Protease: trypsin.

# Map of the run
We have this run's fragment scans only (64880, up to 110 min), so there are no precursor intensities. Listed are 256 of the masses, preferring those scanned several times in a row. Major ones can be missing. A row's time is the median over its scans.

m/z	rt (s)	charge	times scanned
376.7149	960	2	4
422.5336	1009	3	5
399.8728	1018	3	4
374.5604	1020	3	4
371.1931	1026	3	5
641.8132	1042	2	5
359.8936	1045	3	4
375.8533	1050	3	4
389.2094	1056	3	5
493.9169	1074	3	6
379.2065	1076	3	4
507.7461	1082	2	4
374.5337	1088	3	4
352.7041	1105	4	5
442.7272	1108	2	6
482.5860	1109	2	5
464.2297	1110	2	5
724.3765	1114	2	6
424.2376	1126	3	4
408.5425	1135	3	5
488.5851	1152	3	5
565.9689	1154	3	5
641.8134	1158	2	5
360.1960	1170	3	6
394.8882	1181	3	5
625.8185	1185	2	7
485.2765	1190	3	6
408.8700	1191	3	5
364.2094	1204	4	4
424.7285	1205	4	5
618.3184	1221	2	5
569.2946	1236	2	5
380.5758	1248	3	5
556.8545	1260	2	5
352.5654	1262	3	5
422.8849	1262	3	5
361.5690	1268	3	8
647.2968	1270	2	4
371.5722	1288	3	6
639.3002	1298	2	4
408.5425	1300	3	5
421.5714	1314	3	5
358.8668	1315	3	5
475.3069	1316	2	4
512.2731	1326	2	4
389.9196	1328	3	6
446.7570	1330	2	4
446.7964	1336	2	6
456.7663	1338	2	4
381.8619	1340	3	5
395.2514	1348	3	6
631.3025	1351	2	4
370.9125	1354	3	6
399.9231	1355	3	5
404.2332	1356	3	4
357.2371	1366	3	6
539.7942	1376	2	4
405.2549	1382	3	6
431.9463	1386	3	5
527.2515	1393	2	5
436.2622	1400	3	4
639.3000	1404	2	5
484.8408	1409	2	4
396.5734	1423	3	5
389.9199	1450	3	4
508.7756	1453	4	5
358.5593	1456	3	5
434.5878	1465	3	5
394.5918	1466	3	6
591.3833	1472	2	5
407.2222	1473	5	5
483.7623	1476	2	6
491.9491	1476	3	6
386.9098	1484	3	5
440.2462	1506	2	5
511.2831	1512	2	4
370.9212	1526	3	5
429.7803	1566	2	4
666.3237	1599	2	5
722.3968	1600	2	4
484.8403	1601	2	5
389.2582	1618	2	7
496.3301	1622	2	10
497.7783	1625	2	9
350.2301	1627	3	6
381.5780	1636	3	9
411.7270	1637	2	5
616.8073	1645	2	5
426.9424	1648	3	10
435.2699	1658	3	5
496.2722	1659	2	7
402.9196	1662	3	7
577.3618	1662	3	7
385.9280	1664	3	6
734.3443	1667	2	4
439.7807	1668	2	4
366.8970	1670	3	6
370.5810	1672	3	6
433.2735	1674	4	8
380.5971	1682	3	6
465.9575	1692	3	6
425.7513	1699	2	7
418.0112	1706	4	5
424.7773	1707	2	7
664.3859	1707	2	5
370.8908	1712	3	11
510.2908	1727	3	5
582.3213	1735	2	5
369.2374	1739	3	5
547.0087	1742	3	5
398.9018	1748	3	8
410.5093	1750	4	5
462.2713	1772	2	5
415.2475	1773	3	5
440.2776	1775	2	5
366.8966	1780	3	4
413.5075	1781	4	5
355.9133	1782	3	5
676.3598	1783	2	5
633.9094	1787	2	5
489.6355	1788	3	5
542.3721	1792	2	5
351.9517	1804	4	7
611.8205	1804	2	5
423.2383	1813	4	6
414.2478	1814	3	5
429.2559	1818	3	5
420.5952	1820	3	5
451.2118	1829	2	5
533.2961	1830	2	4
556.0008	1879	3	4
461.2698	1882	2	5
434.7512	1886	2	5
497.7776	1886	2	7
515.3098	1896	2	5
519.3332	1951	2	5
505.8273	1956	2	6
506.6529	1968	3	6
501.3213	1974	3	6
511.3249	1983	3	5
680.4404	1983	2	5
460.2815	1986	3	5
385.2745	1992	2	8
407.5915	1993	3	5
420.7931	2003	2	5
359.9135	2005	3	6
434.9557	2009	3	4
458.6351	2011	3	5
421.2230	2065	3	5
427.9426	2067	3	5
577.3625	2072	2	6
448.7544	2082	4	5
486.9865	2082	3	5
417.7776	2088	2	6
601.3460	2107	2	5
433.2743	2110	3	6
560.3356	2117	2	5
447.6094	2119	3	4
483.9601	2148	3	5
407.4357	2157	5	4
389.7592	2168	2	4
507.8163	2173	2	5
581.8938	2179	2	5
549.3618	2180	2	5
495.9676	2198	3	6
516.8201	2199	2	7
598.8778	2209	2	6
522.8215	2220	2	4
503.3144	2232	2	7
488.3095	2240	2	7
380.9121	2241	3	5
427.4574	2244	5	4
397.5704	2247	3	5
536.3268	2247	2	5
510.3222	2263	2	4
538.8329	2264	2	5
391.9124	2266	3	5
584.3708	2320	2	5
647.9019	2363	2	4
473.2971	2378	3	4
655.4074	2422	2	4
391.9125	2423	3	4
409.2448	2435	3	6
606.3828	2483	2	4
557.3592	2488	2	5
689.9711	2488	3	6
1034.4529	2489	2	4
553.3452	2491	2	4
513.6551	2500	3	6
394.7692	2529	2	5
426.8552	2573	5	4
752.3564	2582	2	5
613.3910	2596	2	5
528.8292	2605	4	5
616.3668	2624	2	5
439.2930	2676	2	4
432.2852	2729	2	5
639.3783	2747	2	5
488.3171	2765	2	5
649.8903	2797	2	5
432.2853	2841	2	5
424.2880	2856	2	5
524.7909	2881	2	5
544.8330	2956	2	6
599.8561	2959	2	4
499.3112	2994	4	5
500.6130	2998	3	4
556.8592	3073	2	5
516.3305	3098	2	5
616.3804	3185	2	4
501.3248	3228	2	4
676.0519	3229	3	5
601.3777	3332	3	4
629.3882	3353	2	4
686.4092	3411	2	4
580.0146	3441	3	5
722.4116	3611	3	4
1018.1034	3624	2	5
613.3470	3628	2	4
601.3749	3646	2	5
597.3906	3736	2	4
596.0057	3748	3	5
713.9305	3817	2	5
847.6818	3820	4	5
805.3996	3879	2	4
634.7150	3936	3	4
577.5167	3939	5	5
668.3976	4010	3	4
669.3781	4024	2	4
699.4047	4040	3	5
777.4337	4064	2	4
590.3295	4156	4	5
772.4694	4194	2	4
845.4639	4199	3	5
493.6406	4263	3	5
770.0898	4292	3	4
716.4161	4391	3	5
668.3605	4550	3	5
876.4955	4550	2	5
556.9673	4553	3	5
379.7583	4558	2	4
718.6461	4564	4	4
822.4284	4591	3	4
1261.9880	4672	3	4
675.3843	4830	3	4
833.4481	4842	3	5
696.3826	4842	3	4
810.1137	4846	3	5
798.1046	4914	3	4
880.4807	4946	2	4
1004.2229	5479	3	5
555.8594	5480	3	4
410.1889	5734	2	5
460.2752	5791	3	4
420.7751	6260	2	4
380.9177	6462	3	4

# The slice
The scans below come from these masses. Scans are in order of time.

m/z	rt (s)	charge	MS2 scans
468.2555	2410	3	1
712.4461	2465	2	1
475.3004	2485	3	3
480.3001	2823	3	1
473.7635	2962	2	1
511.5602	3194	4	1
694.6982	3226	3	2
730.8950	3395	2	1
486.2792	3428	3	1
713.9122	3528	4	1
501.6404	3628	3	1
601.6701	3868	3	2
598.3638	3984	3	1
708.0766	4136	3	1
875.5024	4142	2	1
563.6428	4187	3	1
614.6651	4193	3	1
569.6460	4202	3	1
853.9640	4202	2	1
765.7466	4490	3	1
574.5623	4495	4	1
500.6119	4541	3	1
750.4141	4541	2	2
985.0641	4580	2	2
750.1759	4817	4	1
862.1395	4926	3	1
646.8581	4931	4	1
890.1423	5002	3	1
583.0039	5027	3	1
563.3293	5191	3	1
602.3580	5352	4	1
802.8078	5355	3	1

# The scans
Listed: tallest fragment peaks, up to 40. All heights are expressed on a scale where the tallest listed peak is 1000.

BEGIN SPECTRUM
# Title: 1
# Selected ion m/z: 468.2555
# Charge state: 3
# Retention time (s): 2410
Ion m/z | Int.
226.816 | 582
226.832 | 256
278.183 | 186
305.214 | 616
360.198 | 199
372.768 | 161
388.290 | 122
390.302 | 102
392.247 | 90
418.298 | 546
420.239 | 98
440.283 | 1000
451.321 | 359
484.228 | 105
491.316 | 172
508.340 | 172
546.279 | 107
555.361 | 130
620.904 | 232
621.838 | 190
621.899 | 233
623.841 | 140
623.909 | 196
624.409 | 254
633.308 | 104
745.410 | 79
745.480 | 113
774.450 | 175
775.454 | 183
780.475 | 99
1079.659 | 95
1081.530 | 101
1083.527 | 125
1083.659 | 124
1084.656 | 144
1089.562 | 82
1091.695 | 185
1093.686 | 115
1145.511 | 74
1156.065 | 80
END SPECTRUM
Assignment: (tmtpro)-IHTNSWGGAR
How sure: leaning
Alternatives: (tmtpro)-LHTNSWGGAR (doubtful)
Peak identities, assuming the first:
* 278.183 = b2^2
* 305.214 = whole tag
* 360.198 = y4
* 390.302 = a1
* 418.298 = b1
* 420.239 = b5-H2O^2
* 484.228 = y9-H2O^2
* 546.279 = y5
* 555.361 = b2
* 633.308 = y6

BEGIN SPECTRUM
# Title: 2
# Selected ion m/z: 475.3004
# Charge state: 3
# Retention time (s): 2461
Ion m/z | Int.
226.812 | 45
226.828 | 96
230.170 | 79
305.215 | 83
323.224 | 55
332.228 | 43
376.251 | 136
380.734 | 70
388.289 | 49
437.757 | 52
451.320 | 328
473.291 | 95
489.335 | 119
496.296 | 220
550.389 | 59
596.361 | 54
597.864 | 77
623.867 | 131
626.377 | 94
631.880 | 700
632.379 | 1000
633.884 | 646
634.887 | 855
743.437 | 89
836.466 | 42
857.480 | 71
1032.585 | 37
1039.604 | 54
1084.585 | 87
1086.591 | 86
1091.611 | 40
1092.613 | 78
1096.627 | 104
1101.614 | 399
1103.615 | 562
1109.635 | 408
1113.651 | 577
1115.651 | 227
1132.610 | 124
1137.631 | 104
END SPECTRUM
Assignment: (tmtpro)-ALRDNVK(tmtpro)
How sure: fairly confident
Alternatives: nothing close
Peak identities:
* 305.215 = whole tag
* 323.224 = b3^2
* 376.251 = b1
* 380.734 = b4^2
* 437.757 = b5^2
* 451.320 = y1
* 489.335 = b2
* 550.389 = y2
* 743.437 = b4-NH3
* 857.480 = b5-NH3

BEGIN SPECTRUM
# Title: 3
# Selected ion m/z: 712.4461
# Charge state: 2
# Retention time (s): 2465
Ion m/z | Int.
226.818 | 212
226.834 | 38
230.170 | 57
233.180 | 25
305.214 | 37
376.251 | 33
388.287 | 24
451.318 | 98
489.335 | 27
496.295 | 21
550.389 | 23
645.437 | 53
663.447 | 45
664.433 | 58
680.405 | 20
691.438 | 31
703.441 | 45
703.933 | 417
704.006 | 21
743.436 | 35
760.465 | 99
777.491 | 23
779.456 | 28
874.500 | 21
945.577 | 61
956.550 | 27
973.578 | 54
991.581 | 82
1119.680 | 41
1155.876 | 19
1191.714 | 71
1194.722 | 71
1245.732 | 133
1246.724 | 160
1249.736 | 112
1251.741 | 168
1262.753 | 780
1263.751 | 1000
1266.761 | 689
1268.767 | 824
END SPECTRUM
The same neutral mass as scan 2, at another charge and at about the same time. Recurring here: scan 2's b1, b2, y1 and y2.
Assignment: (tmtpro)-ALRDNVK(tmtpro)
How sure: confident
Alternatives: nothing close
Peak identities:
* 305.214 = whole tag
* 376.251 = b1
* 451.318 = y1
* 489.335 = b2
* 550.389 = y2
* 645.437 = b3
* 664.433 = y3
* 703.441 = parent-H2O^2
* 703.933 = parent-NH3^2
* 743.436 = b4-NH3
* 760.465 = b4
* 779.456 = y4
* 874.500 = b5
* 945.577 = a6
* 956.550 = b6-NH3
* 973.578 = b6

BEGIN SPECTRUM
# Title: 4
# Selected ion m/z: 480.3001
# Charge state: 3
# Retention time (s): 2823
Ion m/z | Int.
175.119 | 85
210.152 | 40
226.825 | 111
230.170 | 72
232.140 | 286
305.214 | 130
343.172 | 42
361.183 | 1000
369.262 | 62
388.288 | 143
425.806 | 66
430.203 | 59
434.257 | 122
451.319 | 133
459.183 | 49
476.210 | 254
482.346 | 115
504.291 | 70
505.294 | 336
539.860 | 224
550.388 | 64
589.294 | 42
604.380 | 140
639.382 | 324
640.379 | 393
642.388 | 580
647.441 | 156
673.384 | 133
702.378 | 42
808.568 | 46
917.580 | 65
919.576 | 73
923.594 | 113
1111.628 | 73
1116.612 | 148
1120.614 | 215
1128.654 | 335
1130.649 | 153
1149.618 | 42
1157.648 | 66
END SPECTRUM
Assignment: (tmtpro)-K(tmtpro)LLDEGR
How sure: confident
Alternatives: nothing close
Peak identities:
* 175.119 = y1
* 232.140 = y2
* 305.214 = whole tag
* 343.172 = y3-H2O
* 361.183 = y3
* 369.262 = b1^2
* 425.806 = b2^2
* 459.183 = y4-NH3
* 476.210 = y4
* 482.346 = b3^2
* 539.860 = b4^2
* 589.294 = y5
* 604.380 = b5^2
* 702.378 = y6

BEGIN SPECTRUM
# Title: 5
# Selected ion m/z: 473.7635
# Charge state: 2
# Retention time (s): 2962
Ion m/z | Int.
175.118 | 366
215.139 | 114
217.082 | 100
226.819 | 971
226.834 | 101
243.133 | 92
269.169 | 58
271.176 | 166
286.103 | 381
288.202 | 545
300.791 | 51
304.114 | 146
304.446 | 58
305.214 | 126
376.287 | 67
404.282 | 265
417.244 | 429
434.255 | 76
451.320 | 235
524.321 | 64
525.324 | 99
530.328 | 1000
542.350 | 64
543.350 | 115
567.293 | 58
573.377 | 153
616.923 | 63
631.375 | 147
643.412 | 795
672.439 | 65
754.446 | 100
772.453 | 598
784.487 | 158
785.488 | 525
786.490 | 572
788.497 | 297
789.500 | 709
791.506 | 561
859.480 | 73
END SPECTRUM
Assignment: no peptide assigned

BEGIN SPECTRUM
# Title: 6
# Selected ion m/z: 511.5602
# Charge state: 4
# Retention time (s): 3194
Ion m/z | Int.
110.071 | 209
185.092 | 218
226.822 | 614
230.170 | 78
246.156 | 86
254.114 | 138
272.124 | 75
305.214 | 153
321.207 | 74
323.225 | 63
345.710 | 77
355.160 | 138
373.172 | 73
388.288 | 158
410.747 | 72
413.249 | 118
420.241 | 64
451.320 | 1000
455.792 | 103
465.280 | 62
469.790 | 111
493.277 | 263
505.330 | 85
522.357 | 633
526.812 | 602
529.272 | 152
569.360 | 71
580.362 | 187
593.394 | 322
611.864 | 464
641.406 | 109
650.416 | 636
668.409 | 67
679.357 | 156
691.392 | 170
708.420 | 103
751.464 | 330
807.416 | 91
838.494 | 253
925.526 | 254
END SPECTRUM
Assignment: HAK(tmtpro)PSINIGIQEK(tmtpro)
How sure: confident
Alternatives: nothing close
Peak identities:
* 110.071 = imm H
* 305.214 = whole tag
* 321.207 = b3^2
* 345.710 = y3-H2O^2
* 413.249 = b5^2
* 451.320 = y1
* 469.790 = b6^2
* 526.812 = b7^2
* 580.362 = y2
* 611.864 = b9^2
* 641.406 = b3
* 668.409 = b10^2
* 691.392 = y3-NH3
* 708.420 = y3

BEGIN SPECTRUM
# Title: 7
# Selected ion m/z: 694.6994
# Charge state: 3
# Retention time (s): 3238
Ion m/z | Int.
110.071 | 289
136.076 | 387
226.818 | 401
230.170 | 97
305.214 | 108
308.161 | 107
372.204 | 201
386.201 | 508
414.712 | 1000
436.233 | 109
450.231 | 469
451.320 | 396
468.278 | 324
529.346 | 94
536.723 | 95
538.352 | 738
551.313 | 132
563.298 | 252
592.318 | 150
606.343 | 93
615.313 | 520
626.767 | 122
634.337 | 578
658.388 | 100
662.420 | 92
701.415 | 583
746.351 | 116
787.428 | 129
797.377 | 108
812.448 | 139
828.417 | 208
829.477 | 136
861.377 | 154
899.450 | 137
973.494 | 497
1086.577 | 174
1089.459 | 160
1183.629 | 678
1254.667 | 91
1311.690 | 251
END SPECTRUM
Assignment: (tmtpro)-EEAHGAPLGEEEVALAR
How sure: confident
Alternatives: nothing close
Peak identities:
* 110.071 = imm H
* 305.214 = whole tag
* 386.201 = b4^2
* 414.712 = b5^2
* 450.231 = b6^2
* 529.346 = y5
* 563.298 = b2
* 592.318 = y11^2
* 606.343 = a3
* 634.337 = b3
* 658.388 = y6
* 787.428 = y7
* 828.417 = b5
* 899.450 = b6
* 973.494 = y9
* 1086.577 = y10
* 1183.629 = y11
* 1254.667 = y12
* 1311.690 = y13
Looks chimeric with: (tmtpro)-YM(ox)MDNNYQYSK(tmtpro) (3+, m/z 694.34): y1 451.320, y2 538.352, b2 615.313, y3 701.415, b3 746.351, y4 829.477, b4 861.377, b6 1089.459

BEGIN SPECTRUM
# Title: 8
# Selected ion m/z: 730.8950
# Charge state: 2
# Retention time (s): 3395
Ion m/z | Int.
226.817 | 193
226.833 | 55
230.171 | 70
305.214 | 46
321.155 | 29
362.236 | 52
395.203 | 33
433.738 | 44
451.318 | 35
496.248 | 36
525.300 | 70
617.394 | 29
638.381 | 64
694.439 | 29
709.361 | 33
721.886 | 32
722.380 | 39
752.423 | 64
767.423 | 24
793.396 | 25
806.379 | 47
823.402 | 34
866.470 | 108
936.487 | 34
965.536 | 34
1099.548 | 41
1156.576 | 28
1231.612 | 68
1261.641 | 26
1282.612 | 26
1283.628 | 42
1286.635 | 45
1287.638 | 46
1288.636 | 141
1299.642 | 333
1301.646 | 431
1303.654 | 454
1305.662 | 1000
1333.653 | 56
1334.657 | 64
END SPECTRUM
Assignment: (tmtpro)-GYLNNVTGYR
How sure: confident
Alternatives: nothing close
Peak identities:
* 305.214 = whole tag
* 321.155 = y2-NH3
* 362.236 = b1
* 395.203 = y3
* 496.248 = y4
* 525.300 = b2
* 638.381 = b3
* 709.361 = y6
* 721.886 = parent-H2O^2
* 722.380 = parent-NH3^2
* 752.423 = b4
* 806.379 = y7-NH3
* 823.402 = y7
* 866.470 = b5
* 936.487 = y8
* 965.536 = b6
* 1099.548 = y9

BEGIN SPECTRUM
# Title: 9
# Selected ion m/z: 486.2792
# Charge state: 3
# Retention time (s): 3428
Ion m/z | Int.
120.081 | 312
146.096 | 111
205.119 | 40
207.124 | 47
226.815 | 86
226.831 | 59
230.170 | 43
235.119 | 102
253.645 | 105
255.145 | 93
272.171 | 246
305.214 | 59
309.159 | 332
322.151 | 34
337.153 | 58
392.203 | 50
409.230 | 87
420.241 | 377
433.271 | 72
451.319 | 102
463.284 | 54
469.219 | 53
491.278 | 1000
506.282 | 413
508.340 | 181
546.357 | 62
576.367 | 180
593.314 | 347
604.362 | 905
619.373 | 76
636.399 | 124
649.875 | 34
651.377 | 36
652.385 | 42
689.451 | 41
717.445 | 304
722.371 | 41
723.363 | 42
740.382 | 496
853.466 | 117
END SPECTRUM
Assignment: (tmtpro)-N(deam)AIIFSPHPR
How sure: confident
Alternatives: nothing close
Peak identities:
* 120.081 = imm F
* 205.119 = y3^2
* 207.124 = int. PH-CO
* 235.119 = int. PH
* 253.645 = y4^2
* 255.145 = y2-NH3
* 272.171 = y2
* 305.214 = whole tag
* 322.151 = int. SPH
* 392.203 = y3-NH3
* 409.230 = y3
* 420.241 = b1
* 463.284 = a2
* 469.219 = int. FSPH
* 491.278 = b2
* 506.282 = y4
* 576.367 = a3
* 593.314 = y5
* 604.362 = b3
* 689.451 = a4
* 717.445 = b4
* 722.371 = y6-H2O
* 723.363 = y6-NH3
* 740.382 = y6
* 853.466 = y7

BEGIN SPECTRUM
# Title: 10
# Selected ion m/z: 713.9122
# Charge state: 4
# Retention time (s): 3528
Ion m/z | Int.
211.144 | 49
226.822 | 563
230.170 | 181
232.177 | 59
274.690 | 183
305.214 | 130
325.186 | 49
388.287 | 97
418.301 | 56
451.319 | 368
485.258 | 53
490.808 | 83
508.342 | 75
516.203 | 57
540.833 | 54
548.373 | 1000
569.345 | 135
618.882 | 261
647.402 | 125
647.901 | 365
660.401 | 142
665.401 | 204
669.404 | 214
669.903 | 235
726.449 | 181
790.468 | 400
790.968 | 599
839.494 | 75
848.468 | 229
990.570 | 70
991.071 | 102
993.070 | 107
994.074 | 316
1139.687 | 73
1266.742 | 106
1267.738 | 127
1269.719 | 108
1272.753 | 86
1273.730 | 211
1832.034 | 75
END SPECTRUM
Assignment: (tmtpro)-GK(tmtpro)AN(deam)TGVTLEPINSQNAPK(tmtpro)
How sure: tentative
Alternatives: nothing close
Peak identities:
* 274.690 = y2^2
* 451.319 = y1
* 490.808 = b4^2
* 548.373 = y2
* 669.903 = b8^2
* 726.449 = b9^2
* 790.968 = b10^2
* 839.494 = b11^2
* 1272.753 = y9

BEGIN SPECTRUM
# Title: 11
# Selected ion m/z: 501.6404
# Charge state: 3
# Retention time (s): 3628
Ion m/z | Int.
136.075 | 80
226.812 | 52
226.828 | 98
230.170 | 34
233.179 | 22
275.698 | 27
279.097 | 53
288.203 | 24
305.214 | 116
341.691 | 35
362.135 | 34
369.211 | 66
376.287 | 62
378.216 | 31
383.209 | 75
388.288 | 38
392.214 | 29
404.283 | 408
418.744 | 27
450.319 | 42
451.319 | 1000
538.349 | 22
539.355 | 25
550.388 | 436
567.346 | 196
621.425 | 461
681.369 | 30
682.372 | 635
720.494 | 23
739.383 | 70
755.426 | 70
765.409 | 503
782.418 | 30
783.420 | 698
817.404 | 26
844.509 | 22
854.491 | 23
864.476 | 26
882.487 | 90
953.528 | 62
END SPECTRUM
Assignment: (tmtpro)-VYDTVAVK(tmtpro)
How sure: confident
Alternatives: nothing close
Peak identities:
* 136.075 = imm Y
* 275.698 = y2^2
* 279.097 = int. YD
* 305.214 = whole tag
* 376.287 = a1
* 404.283 = b1
* 451.319 = y1
* 539.355 = a2
* 550.388 = y2
* 567.346 = b2
* 621.425 = y3
* 682.372 = b3
* 720.494 = y4
* 755.426 = a4
* 765.409 = b4-H2O
* 783.420 = b4
* 854.491 = a5
* 864.476 = b5-H2O
* 882.487 = b5
* 953.528 = b6

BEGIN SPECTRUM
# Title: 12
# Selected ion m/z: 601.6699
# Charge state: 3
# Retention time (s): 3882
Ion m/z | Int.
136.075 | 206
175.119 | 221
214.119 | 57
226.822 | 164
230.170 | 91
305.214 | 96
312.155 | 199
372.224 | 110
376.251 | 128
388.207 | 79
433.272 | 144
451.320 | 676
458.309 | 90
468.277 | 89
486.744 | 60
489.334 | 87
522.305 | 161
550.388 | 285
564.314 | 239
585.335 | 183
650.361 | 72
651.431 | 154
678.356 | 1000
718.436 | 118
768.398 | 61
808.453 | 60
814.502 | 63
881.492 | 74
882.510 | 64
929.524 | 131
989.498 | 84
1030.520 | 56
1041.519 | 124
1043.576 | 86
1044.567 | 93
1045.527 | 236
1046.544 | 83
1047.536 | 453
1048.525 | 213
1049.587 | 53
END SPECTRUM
Assignment: (tmtpro)-AGMNPVDYTVK(tmtpro)
How sure: confident
Alternatives: nothing close
Peak identities:
* 136.075 = imm Y
* 305.214 = whole tag
* 312.155 = int. PVD
* 376.251 = b1
* 433.272 = b2
* 451.320 = y1
* 550.388 = y2
* 564.314 = b3
* 650.361 = a4
* 651.431 = y3
* 678.356 = b4
* 814.502 = y4
* 929.524 = y5
* 989.498 = b7

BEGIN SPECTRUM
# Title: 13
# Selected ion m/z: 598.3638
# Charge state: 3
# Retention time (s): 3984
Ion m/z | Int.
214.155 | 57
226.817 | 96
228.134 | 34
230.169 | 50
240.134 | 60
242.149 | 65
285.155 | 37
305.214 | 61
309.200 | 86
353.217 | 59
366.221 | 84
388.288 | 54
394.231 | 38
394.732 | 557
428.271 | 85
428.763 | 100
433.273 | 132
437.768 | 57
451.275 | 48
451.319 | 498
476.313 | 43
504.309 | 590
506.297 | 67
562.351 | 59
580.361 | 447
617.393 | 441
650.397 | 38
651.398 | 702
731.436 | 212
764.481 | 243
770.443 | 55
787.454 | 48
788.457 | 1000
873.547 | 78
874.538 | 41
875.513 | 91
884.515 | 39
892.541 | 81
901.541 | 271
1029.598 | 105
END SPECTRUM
Assignment: (tmtpro)-GAALNGIQIAEK(tmtpro)
How sure: confident
Alternatives: nothing close
Peak identities:
* 214.155 = int. IQ-CO
* 228.134 = int. LN
* 242.149 = int. IQ
* 285.155 = int. LNG
* 305.214 = whole tag
* 433.273 = b2
* 437.768 = y5-H2O^2
* 451.319 = y1
* 476.313 = a3
* 504.309 = b3
* 562.351 = y2-H2O
* 580.361 = y2
* 617.393 = b4
* 651.398 = y3
* 731.436 = b5
* 764.481 = y4
* 770.443 = b6-H2O
* 788.457 = b6
* 873.547 = a7
* 875.513 = y5-NH3
* 884.515 = b7-NH3
* 892.541 = y5
* 901.541 = b7
* 1029.598 = b8

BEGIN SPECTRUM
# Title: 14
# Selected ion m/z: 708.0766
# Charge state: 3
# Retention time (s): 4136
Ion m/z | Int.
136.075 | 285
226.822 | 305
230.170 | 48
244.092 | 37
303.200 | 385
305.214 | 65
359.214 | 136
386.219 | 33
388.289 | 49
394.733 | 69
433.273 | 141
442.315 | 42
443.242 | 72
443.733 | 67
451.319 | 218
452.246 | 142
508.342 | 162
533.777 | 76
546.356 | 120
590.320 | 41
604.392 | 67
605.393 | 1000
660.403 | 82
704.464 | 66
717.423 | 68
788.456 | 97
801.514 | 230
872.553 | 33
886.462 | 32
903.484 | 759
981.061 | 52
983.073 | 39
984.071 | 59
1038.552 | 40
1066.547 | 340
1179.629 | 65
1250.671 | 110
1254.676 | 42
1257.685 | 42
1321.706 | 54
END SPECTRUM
Assignment: (tmtpro)-QINGADYLAAPVPGK(tmtpro)
How sure: confident
Alternatives: nothing close
Peak identities:
* 136.075 = imm Y
* 244.092 = int. GAD
* 303.200 = y3^2
* 305.214 = whole tag
* 433.273 = b1
* 451.319 = y1
* 508.342 = y2
* 546.356 = b2
* 605.393 = y3
* 660.403 = b3
* 704.464 = y4
* 717.423 = b4
* 788.456 = b5
* 801.514 = y5
* 872.553 = y6
* 886.462 = b6-NH3
* 903.484 = b6
* 1038.552 = a7
* 1066.547 = b7
* 1179.629 = b8
* 1250.671 = b9
* 1321.706 = b10

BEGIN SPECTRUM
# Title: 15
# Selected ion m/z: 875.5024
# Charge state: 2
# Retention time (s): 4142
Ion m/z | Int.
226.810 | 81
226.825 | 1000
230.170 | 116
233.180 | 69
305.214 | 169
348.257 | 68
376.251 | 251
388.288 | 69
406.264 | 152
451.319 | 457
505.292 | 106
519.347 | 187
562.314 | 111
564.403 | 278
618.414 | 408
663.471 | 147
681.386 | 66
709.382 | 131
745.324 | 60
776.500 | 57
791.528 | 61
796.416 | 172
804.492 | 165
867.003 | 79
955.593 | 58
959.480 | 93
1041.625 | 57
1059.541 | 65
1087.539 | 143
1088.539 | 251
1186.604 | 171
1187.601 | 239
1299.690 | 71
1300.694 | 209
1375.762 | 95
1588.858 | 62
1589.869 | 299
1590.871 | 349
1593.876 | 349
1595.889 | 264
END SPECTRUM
Assignment: (tmtpro)-AEGFSYQVIK(tmtpro)
How sure: confident
Alternatives: nothing close
Peak identities:
* 305.214 = whole tag
* 348.257 = a1
* 376.251 = b1
* 451.319 = y1
* 505.292 = b2
* 562.314 = b3
* 564.403 = y2
* 663.471 = y3
* 681.386 = a4
* 709.382 = b4
* 791.528 = y4
* 796.416 = b5
* 959.480 = b6
* 1041.625 = y6
* 1059.541 = a7
* 1087.539 = b7
* 1186.604 = b8
* 1187.601 = b8 isotope
* 1299.690 = b9

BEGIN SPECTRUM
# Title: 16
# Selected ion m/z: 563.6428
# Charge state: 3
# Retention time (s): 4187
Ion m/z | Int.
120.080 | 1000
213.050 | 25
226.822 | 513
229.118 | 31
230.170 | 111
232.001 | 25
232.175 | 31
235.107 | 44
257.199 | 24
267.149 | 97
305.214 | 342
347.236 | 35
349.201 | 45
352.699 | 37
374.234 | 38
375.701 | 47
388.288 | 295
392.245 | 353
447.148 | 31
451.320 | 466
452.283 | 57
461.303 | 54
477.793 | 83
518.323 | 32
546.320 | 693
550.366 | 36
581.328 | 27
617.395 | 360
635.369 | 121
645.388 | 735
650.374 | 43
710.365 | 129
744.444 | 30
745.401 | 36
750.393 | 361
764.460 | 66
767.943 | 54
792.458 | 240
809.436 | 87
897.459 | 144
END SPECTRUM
Assignment: (tmtpro)-SPGVFFDSD(-h2o)K(tmtpro)
How sure: tentative
Alternatives: (tmtpro)-SPGVFFDS(-h2o)DK(tmtpro) (doubtful)
Peak identities, assuming the first:
* 120.080 = imm F
* 305.214 = whole tag
* 375.701 = y4^2
* 392.245 = b1
* 447.148 = int. FDSD(-h2o)
* 451.320 = y1
* 461.303 = a2
* 518.323 = a3
* 546.320 = b3
* 617.395 = a4
* 635.369 = y3
* 645.388 = b4
* 750.393 = y4
* 764.460 = a5
* 792.458 = b5
* 897.459 = y5

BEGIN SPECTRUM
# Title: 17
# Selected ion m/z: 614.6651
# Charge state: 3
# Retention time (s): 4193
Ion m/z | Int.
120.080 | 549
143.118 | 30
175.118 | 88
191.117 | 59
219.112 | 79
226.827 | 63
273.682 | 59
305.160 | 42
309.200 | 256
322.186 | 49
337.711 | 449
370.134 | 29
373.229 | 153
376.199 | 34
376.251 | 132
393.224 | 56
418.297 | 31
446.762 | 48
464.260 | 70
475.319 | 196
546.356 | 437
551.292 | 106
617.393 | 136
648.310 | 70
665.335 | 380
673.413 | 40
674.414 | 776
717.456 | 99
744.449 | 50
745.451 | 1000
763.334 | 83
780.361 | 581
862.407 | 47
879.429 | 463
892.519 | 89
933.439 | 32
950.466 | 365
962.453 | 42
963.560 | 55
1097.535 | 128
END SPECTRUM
Assignment: (tmtpro)-AVAAGAFAVDNSAAFR
How sure: confident
Alternatives: nothing close
Peak identities:
* 120.080 = imm F
* 175.118 = y1
* 191.117 = int. AF-CO
* 219.112 = int. AF
* 305.160 = y2-NH3
* 322.186 = y2
* 376.199 = y3-NH3
* 376.251 = b1
* 393.224 = y3
* 464.260 = y4
* 475.319 = b2
* 546.356 = b3
* 551.292 = y5
* 617.393 = b4
* 648.310 = y6-NH3
* 665.335 = y6
* 674.414 = b5
* 717.456 = a6
* 745.451 = b6
* 763.334 = y7-NH3
* 780.361 = y7
* 862.407 = y8-NH3
* 879.429 = y8
* 892.519 = b7
* 933.439 = y9-NH3
* 950.466 = y9
* 963.560 = b8
* 1097.535 = y10

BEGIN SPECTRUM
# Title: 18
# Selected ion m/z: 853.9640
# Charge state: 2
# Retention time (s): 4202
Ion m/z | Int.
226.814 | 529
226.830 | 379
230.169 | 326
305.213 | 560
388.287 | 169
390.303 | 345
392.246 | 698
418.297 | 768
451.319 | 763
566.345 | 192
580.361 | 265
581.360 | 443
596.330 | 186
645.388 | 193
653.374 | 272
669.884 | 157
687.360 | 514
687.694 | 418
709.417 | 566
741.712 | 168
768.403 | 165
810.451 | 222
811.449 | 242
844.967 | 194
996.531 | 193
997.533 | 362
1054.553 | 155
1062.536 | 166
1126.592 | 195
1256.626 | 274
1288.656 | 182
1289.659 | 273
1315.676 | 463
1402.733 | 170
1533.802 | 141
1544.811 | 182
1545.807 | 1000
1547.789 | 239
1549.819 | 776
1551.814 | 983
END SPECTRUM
Assignment: (tmtpro)-SPGVFFDSDK(tmtpro)
How sure: confident
Alternatives: nothing close
Peak identities:
* 305.213 = whole tag
* 392.246 = b1
* 451.319 = y1
* 566.345 = y2
* 645.388 = b4
* 653.374 = y3
* 768.403 = y4
* 844.967 = parent-H2O^2
* 1054.553 = b7
* 1062.536 = y6
* 1315.676 = y9

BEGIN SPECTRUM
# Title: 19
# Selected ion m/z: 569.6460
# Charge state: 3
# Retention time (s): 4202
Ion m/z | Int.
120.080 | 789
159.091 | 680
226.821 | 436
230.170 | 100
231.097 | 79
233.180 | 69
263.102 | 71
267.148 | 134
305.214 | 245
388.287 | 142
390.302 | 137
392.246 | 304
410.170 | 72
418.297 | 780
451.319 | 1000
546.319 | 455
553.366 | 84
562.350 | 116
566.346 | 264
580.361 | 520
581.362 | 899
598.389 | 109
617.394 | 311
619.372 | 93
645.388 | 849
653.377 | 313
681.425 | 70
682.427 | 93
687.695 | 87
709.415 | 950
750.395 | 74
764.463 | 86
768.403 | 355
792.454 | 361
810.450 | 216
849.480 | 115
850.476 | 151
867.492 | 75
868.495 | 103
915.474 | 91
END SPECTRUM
Same neutral mass as scan 18, at another charge and at about the same time. The peaks in common include scan 18's b1, b4, y1, y2, y3 and y4.
Assignment: (tmtpro)-SPGVFFDSDK(tmtpro)
How sure: confident
Alternatives: nothing close
Peak identities:
* 120.080 = imm F
* 263.102 = int. FD
* 305.214 = whole tag
* 392.246 = b1
* 410.170 = int. FFD
* 451.319 = y1
* 546.319 = b3
* 566.346 = y2
* 617.394 = a4
* 645.388 = b4
* 653.377 = y3
* 750.395 = y4-H2O
* 764.463 = a5
* 768.403 = y4
* 792.454 = b5
* 915.474 = y5

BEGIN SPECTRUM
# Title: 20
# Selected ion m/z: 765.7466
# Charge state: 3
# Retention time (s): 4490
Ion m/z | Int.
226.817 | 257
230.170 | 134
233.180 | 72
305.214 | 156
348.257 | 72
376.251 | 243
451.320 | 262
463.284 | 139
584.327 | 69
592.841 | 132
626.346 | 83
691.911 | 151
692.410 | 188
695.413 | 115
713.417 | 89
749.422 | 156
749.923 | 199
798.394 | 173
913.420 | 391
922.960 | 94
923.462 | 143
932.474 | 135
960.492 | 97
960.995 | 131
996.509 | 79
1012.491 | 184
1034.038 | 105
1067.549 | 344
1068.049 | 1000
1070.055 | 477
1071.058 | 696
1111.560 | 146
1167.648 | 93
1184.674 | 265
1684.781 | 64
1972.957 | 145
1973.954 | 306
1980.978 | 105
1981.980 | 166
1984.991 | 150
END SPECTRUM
Assignment: (tmtpro)-ASYGDDVVPAFRFDK(tmtpro)
How sure: confident
Alternatives: nothing close
Peak identities:
* 305.214 = whole tag
* 348.257 = a1
* 376.251 = b1
* 451.320 = y1
* 463.284 = b2
* 584.327 = y7-NH3^2
* 592.841 = y7^2
* 626.346 = b3
* 691.911 = y9^2
* 692.410 = y9^2 isotope
* 713.417 = y3
* 749.422 = y10^2
* 749.923 = y10^2 isotope
* 798.394 = b5
* 913.420 = b6
* 922.960 = b14^2
* 923.462 = b14^2 isotope
* 960.492 = y14^2
* 960.995 = y14^2 isotope
* 1012.491 = b7
* 1111.560 = b8
* 1167.648 = y7-NH3
* 1184.674 = y7

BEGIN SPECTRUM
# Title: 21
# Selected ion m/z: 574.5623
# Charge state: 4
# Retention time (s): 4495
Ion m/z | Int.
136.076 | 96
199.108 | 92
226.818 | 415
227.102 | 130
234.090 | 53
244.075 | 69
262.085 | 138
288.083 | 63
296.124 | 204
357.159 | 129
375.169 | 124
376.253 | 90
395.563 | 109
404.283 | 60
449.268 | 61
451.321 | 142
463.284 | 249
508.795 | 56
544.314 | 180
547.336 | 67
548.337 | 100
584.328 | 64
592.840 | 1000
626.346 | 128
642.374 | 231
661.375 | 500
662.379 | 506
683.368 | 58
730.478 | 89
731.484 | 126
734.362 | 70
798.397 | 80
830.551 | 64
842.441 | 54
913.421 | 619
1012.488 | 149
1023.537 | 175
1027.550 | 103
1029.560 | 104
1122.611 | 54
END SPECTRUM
The same neutral mass as scan 20, at another charge and at about the same time. Recurring here: scan 20's b1, b2, b3, b5, b6, b7, y1 and y7^2.
Assignment: (tmtpro)-ASYGDDVVPAFRFDK(tmtpro)
How sure: confident
Alternatives: nothing close
Peak identities:
* 136.076 = imm Y
* 288.083 = int. GDD
* 376.253 = b1
* 395.563 = y7^3
* 451.321 = y1
* 463.284 = b2
* 508.795 = y5^2
* 544.314 = y6^2
* 548.337 = y2-H2O
* 584.328 = y7-NH3^2
* 592.840 = y7^2
* 626.346 = b3
* 642.374 = y8^2
* 683.368 = b4
* 734.362 = int. PAFRFD
* 798.397 = b5
* 913.421 = b6
* 1012.488 = b7

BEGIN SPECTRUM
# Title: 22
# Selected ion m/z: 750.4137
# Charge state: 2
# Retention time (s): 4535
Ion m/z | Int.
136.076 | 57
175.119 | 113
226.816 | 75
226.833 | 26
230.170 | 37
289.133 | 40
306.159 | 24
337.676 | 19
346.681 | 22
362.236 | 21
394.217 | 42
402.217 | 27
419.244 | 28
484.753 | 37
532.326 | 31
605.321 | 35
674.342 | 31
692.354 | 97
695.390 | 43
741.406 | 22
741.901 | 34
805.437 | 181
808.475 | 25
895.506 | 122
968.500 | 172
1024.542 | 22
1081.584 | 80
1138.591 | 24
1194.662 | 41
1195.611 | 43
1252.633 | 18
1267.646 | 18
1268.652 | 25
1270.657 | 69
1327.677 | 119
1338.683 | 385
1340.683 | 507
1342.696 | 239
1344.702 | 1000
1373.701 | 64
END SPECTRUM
Assignment: (tmtpro)-GNESIYLLMR
How sure: confident
Alternatives: nothing close
Peak identities:
* 136.076 = imm Y
* 175.119 = y1
* 289.133 = y2-NH3
* 306.159 = y2
* 362.236 = b1
* 402.217 = y3-NH3
* 419.244 = y3
* 532.326 = y4
* 605.321 = b3
* 674.342 = b4-H2O
* 692.354 = b4
* 695.390 = y5
* 741.406 = parent-H2O^2
* 741.901 = parent-NH3^2
* 805.437 = b5
* 808.475 = y6
* 895.506 = y7
* 968.500 = b6
* 1024.542 = y8
* 1081.584 = b7
* 1138.591 = y9
* 1194.662 = b8

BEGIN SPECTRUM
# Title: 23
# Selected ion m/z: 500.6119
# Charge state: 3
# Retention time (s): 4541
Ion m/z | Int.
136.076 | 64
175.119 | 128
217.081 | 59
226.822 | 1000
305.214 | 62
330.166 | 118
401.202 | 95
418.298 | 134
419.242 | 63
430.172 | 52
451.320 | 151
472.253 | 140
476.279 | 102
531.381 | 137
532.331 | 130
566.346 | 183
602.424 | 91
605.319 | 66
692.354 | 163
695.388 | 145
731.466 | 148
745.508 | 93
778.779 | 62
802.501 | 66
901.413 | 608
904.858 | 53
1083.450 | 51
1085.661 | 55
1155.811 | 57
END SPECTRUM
The same neutral mass as scan 22, in a different charge state and at about the same time. Shared peaks include that scan's b3, b4, y1, y3, y4 and y5.
Assignment: (tmtpro)-GNESIYLLMR
How sure: confident
Alternatives: nothing close
Peak identities:
* 136.076 = imm Y
* 175.119 = y1
* 305.214 = whole tag
* 330.166 = int. ESI
* 419.242 = y3
* 476.279 = b2
* 532.331 = y4
* 605.319 = b3
* 692.354 = b4
* 695.388 = y5

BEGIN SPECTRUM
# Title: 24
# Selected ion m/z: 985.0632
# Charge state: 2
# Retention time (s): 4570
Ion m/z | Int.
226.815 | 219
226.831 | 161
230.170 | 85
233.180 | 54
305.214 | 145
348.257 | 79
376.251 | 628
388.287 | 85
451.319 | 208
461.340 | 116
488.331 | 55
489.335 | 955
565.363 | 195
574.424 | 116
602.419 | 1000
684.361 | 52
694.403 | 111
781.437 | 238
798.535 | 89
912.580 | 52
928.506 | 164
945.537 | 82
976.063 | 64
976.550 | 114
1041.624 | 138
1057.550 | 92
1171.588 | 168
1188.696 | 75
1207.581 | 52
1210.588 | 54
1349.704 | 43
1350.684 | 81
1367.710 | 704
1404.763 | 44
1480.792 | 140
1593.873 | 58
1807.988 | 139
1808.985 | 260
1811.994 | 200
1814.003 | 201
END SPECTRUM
Assignment: (tmtpro)-AILPVNEFSENK(tmtpro)
How sure: confident
Alternatives: nothing close
Peak identities:
* 305.214 = whole tag
* 348.257 = a1
* 376.251 = b1
* 451.319 = y1
* 461.340 = a2
* 489.335 = b2
* 565.363 = y2
* 574.424 = a3
* 602.419 = b3
* 684.361 = y9^2
* 694.403 = y3
* 781.437 = y4
* 798.535 = b5
* 912.580 = b6
* 928.506 = y5
* 976.063 = parent-H2O^2
* 976.550 = parent-NH3^2
* 1041.624 = b7
* 1057.550 = y6
* 1171.588 = y7
* 1188.696 = b8
* 1349.704 = y9-H2O
* 1350.684 = y9-NH3
* 1367.710 = y9
* 1404.763 = b10
* 1480.792 = y10
* 1593.873 = y11

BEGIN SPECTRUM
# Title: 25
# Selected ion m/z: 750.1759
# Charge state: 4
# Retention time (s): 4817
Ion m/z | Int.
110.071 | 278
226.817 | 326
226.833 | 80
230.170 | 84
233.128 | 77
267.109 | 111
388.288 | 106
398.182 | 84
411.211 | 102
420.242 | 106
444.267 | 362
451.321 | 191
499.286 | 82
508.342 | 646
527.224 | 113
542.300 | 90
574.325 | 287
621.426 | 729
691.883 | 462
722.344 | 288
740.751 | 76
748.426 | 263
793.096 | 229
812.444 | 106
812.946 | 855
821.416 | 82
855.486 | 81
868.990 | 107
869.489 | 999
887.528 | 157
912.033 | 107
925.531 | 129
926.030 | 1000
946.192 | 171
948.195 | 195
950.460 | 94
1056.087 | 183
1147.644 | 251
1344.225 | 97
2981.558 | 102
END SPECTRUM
Assignment: (tmtpro)-DMGNVEK(tmtpro)IELLPYHELGK(tmtpro)
How sure: confident
Alternatives: nothing close
Peak identities:
* 110.071 = imm H
* 267.109 = int. HE
* 398.182 = int. PYH
* 420.242 = b1
* 444.267 = y5^2
* 451.321 = y1
* 508.342 = y2
* 527.224 = int. PYHE
* 574.325 = y7^2
* 621.426 = y3
* 691.883 = b7^2
* 722.344 = b4
* 748.426 = b8^2
* 793.096 = b15^3
* 812.946 = b9^2
* 821.416 = b5
* 869.489 = b10^2
* 887.528 = y5
* 926.030 = b11^2
* 950.460 = b6
* 1056.087 = b13^2
* 1147.644 = y7

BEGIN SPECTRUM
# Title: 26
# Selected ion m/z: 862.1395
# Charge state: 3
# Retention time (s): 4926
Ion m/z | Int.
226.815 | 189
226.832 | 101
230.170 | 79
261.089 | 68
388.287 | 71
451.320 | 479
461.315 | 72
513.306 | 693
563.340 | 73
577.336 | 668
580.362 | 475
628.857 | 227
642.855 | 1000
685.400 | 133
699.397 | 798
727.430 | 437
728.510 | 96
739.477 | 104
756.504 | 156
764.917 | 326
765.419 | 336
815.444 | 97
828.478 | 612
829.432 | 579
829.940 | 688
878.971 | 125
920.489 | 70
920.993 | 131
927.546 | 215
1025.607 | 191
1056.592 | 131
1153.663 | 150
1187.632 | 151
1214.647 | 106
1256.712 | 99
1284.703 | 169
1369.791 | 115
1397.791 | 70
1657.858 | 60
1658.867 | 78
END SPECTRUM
Assignment: (tmtpro)-RPVVPGDQMIMEVTFEK(tmtpro)
How sure: confident
Alternatives: nothing close
Peak identities:
* 261.089 = int. ME
* 451.320 = y1
* 461.315 = b1
* 513.306 = b7^2
* 563.340 = y2-NH3
* 577.336 = b8^2
* 580.362 = y2
* 642.855 = b9^2
* 699.397 = b10^2
* 727.430 = y3
* 728.510 = a4
* 739.477 = b4-NH3
* 756.504 = b4
* 764.917 = b11^2
* 765.419 = b11^2 isotope
* 828.478 = y4
* 829.432 = b12^2
* 829.940 = b12^2 isotope
* 878.971 = b13^2
* 920.489 = b14-H2O^2
* 920.993 = b14-H2O^2 isotope
* 927.546 = y5
* 1025.607 = b7
* 1056.592 = y6
* 1153.663 = b8
* 1187.632 = y7
* 1256.712 = a9
* 1284.703 = b9
* 1369.791 = a10
* 1397.791 = b10
* 1657.858 = b12
* 1658.867 = b12 isotope

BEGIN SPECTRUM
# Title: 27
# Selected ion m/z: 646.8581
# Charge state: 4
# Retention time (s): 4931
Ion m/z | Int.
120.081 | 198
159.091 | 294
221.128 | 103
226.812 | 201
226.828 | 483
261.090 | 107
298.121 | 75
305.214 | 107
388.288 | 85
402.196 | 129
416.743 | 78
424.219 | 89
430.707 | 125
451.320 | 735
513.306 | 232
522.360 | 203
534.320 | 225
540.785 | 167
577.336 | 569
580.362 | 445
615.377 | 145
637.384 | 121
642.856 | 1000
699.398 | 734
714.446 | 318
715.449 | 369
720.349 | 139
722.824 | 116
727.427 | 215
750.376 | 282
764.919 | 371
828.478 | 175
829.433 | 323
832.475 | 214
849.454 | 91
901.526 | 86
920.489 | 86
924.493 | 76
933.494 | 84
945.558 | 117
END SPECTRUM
Same neutral mass as scan 26, in a different charge state and at about the same time. Shared peaks include scan 26's b9^2, b10^2, b11^2, b12^2, y1, y2, y3 and y4.
Assignment: (tmtpro)-RPVVPGDQMIMEVTFEK(tmtpro)
How sure: confident
Alternatives: nothing close
Peak identities:
* 120.081 = imm F
* 261.090 = int. ME
* 305.214 = whole tag
* 451.320 = y1
* 513.306 = b7^2
* 577.336 = b8^2
* 580.362 = y2
* 642.856 = b9^2
* 699.398 = b10^2
* 727.427 = y3
* 764.919 = b11^2
* 828.478 = y4
* 829.433 = b12^2
* 920.489 = b14-H2O^2

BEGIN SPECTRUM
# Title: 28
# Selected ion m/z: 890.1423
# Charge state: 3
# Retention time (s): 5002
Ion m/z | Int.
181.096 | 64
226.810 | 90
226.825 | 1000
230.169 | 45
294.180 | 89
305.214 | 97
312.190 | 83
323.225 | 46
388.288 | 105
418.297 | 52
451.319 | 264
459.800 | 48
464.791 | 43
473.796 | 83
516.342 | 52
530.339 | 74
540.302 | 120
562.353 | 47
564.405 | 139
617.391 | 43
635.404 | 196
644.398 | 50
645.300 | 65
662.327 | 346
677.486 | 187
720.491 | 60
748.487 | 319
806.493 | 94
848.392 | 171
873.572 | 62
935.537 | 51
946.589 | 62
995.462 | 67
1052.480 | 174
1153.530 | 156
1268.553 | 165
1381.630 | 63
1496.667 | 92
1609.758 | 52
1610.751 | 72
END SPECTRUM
Assignment: TTK(tmtpro)LPTIIDIDTGFGEPMSATR
How sure: confident
Alternatives: nothing close
Peak identities:
* 294.180 = int. LPT-H2O
* 305.214 = whole tag
* 312.190 = int. LPT
* 464.791 = b6-H2O^2
* 473.796 = b6^2
* 530.339 = b7^2
* 540.302 = int. PTIID
* 617.391 = b3-H2O
* 635.404 = b3
* 644.398 = b9^2
* 645.300 = y6-NH3
* 662.327 = y6
* 720.491 = a4
* 748.487 = b4
* 848.392 = y8
* 946.589 = b6
* 995.462 = y9
* 1052.480 = y10
* 1153.530 = y11
* 1268.553 = y12
* 1381.630 = y13
* 1496.667 = y14
* 1609.758 = y15
* 1610.751 = y15 isotope

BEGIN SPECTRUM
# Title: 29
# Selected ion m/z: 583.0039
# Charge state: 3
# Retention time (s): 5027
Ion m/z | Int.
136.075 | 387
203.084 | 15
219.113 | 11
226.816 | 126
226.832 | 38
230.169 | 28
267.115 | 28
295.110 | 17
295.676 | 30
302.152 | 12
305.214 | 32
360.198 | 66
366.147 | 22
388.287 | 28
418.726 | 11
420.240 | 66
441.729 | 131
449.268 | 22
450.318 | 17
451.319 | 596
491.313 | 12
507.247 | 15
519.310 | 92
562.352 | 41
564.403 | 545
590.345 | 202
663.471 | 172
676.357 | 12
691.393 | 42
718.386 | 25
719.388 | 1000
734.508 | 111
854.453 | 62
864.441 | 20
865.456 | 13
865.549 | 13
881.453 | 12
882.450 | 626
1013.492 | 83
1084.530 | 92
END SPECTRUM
Assignment: (tmtpro)-DVAEYMAVLK(tmtpro)
How sure: confident
Alternatives: nothing close
Peak identities:
* 136.075 = imm Y
* 203.084 = int. MA
* 267.115 = int. YM-CO
* 295.110 = int. YM
* 302.152 = int. MAV
* 305.214 = whole tag
* 366.147 = int. YMA
* 420.240 = b1
* 451.319 = y1
* 491.313 = a2
* 519.310 = b2
* 562.352 = a3
* 564.403 = y2
* 590.345 = b3
* 663.471 = y3
* 691.393 = a4
* 719.388 = b4
* 734.508 = y4
* 854.453 = a5
* 864.441 = b5-H2O
* 865.549 = y5
* 882.450 = b5
* 1013.492 = b6
* 1084.530 = b7

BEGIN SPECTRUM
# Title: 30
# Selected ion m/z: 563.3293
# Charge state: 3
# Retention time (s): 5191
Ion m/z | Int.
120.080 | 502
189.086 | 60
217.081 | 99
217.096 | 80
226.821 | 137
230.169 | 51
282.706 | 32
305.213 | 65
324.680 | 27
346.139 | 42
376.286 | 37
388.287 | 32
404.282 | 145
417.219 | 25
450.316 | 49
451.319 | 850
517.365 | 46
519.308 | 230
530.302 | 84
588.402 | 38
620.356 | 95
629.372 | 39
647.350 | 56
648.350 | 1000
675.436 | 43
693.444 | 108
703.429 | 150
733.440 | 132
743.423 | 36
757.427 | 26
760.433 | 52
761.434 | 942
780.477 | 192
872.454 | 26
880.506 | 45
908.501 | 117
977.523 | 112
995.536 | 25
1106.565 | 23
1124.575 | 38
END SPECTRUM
Assignment: (tmtpro)-VDELFSELK(tmtpro)
How sure: confident
Alternatives: nothing close
Peak identities:
* 120.080 = imm F
* 189.086 = int. SE-CO
* 217.081 = int. SE
* 282.706 = y2^2
* 305.213 = whole tag
* 376.286 = a1
* 404.282 = b1
* 451.319 = y1
* 519.308 = b2
* 620.356 = a3
* 648.350 = b3
* 675.436 = y3-H2O
* 693.444 = y3
* 733.440 = a4
* 743.423 = b4-H2O
* 761.434 = b4
* 780.477 = y4
* 880.506 = a5
* 908.501 = b5
* 977.523 = b6-H2O
* 995.536 = b6
* 1106.565 = b7-H2O
* 1124.575 = b7

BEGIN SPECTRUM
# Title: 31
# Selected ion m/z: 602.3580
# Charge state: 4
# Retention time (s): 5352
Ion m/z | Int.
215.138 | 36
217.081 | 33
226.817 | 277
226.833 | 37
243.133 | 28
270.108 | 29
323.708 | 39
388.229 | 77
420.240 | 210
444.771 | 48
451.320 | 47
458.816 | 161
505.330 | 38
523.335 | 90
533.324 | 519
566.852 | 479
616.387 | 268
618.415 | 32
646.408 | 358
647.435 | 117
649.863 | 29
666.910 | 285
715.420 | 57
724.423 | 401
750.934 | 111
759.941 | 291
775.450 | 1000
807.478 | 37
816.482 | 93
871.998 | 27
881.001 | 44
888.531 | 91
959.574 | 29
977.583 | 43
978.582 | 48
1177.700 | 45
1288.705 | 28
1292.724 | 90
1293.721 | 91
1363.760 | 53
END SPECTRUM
Assignment: (tmtpro)-DILELADTVSELRPVK(tmtpro)
How sure: confident
Alternatives: nothing close
Peak identities:
* 215.138 = int. LE-CO
* 217.081 = int. DT
* 243.133 = int. LE
* 420.240 = b1
* 451.320 = y1
* 458.816 = y5^2
* 505.330 = a2
* 523.335 = y6^2
* 533.324 = b2
* 566.852 = y7^2
* 616.387 = y8^2
* 618.415 = a3
* 646.408 = b3
* 647.435 = y3
* 666.910 = y9^2
* 715.420 = y10-H2O^2
* 724.423 = y10^2
* 750.934 = y11-H2O^2
* 759.941 = y11^2
* 775.450 = b4
* 807.478 = y12-H2O^2
* 816.482 = y12^2
* 871.998 = y13-H2O^2
* 881.001 = y13^2
* 888.531 = b5
* 959.574 = b6

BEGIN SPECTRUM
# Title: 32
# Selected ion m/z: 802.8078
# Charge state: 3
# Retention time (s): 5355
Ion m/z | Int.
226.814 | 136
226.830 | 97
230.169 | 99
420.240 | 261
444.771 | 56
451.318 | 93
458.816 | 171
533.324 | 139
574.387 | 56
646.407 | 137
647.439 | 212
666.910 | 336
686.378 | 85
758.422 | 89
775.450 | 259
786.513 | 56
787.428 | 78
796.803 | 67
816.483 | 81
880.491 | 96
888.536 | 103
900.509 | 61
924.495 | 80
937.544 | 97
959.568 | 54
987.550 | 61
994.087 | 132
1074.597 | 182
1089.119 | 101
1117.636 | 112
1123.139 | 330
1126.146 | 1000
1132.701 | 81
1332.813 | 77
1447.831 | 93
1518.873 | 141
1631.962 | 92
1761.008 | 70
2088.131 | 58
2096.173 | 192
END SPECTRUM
The same neutral mass as scan 31, at another charge and at about the same time. Recurring here: that scan's b4, b5, b6, y1, y3, y5^2, y9^2 and y12^2.
Assignment: (tmtpro)-DILELADTVSELRPVK(tmtpro)
How sure: confident
Alternatives: nothing close
Peak identities:
* 420.240 = b1
* 451.318 = y1
* 458.816 = y5^2
* 533.324 = b2
* 646.407 = b3
* 647.439 = y3
* 666.910 = y9^2
* 775.450 = b4
* 786.513 = y4-NH3
* 796.803 = parent-H2O^3
* 816.483 = y12^2
* 880.491 = b13^2
* 888.536 = b5
* 937.544 = y14^2
* 959.568 = b6
* 994.087 = y15^2
* 1074.597 = b7
* 1132.701 = y7
* 1332.813 = y9
* 1447.831 = y10
* 1518.873 = y11
* 1631.962 = y12
* 1761.008 = y13

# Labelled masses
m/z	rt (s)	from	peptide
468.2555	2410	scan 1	(tmtpro)-IHTNSWGGAR (I or L uncertain)
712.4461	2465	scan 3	(tmtpro)-ALRDNVK(tmtpro)
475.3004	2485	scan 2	(tmtpro)-ALRDNVK(tmtpro)
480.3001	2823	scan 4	(tmtpro)-K(tmtpro)LLDEGR
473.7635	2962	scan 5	unassigned
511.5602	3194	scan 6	HAK(tmtpro)PSINIGIQEK(tmtpro)
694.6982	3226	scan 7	(tmtpro)-EEAHGAPLGEEEVALAR
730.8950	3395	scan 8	(tmtpro)-GYLNNVTGYR
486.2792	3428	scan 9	(tmtpro)-N(deam)AIIFSPHPR
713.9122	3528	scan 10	(tmtpro)-GK(tmtpro)AN(deam)TGVTLEPINSQNAPK(tmtpro) (only a guess)
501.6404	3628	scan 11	(tmtpro)-VYDTVAVK(tmtpro)
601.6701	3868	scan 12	(tmtpro)-AGMNPVDYTVK(tmtpro)
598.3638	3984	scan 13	(tmtpro)-GAALNGIQIAEK(tmtpro)
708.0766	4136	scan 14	(tmtpro)-QINGADYLAAPVPGK(tmtpro)
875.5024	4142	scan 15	(tmtpro)-AEGFSYQVIK(tmtpro)
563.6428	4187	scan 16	(tmtpro)-SPGVFFDSD(-h2o)K(tmtpro) (site uncertain)
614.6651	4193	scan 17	(tmtpro)-AVAAGAFAVDNSAAFR
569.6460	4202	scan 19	(tmtpro)-SPGVFFDSDK(tmtpro)
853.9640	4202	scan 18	(tmtpro)-SPGVFFDSDK(tmtpro)
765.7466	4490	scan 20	(tmtpro)-ASYGDDVVPAFRFDK(tmtpro)
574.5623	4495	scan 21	(tmtpro)-ASYGDDVVPAFRFDK(tmtpro)
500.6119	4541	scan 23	(tmtpro)-GNESIYLLMR
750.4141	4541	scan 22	(tmtpro)-GNESIYLLMR
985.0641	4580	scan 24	(tmtpro)-AILPVNEFSENK(tmtpro)
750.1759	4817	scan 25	(tmtpro)-DMGNVEK(tmtpro)IELLPYHELGK(tmtpro)
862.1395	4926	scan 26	(tmtpro)-RPVVPGDQMIMEVTFEK(tmtpro)
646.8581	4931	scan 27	(tmtpro)-RPVVPGDQMIMEVTFEK(tmtpro)
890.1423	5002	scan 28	TTK(tmtpro)LPTIIDIDTGFGEPMSATR
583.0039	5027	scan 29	(tmtpro)-DVAEYMAVLK(tmtpro)
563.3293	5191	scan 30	(tmtpro)-VDELFSELK(tmtpro)
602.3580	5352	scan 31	(tmtpro)-DILELADTVSELRPVK(tmtpro)
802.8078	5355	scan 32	(tmtpro)-DILELADTVSELRPVK(tmtpro)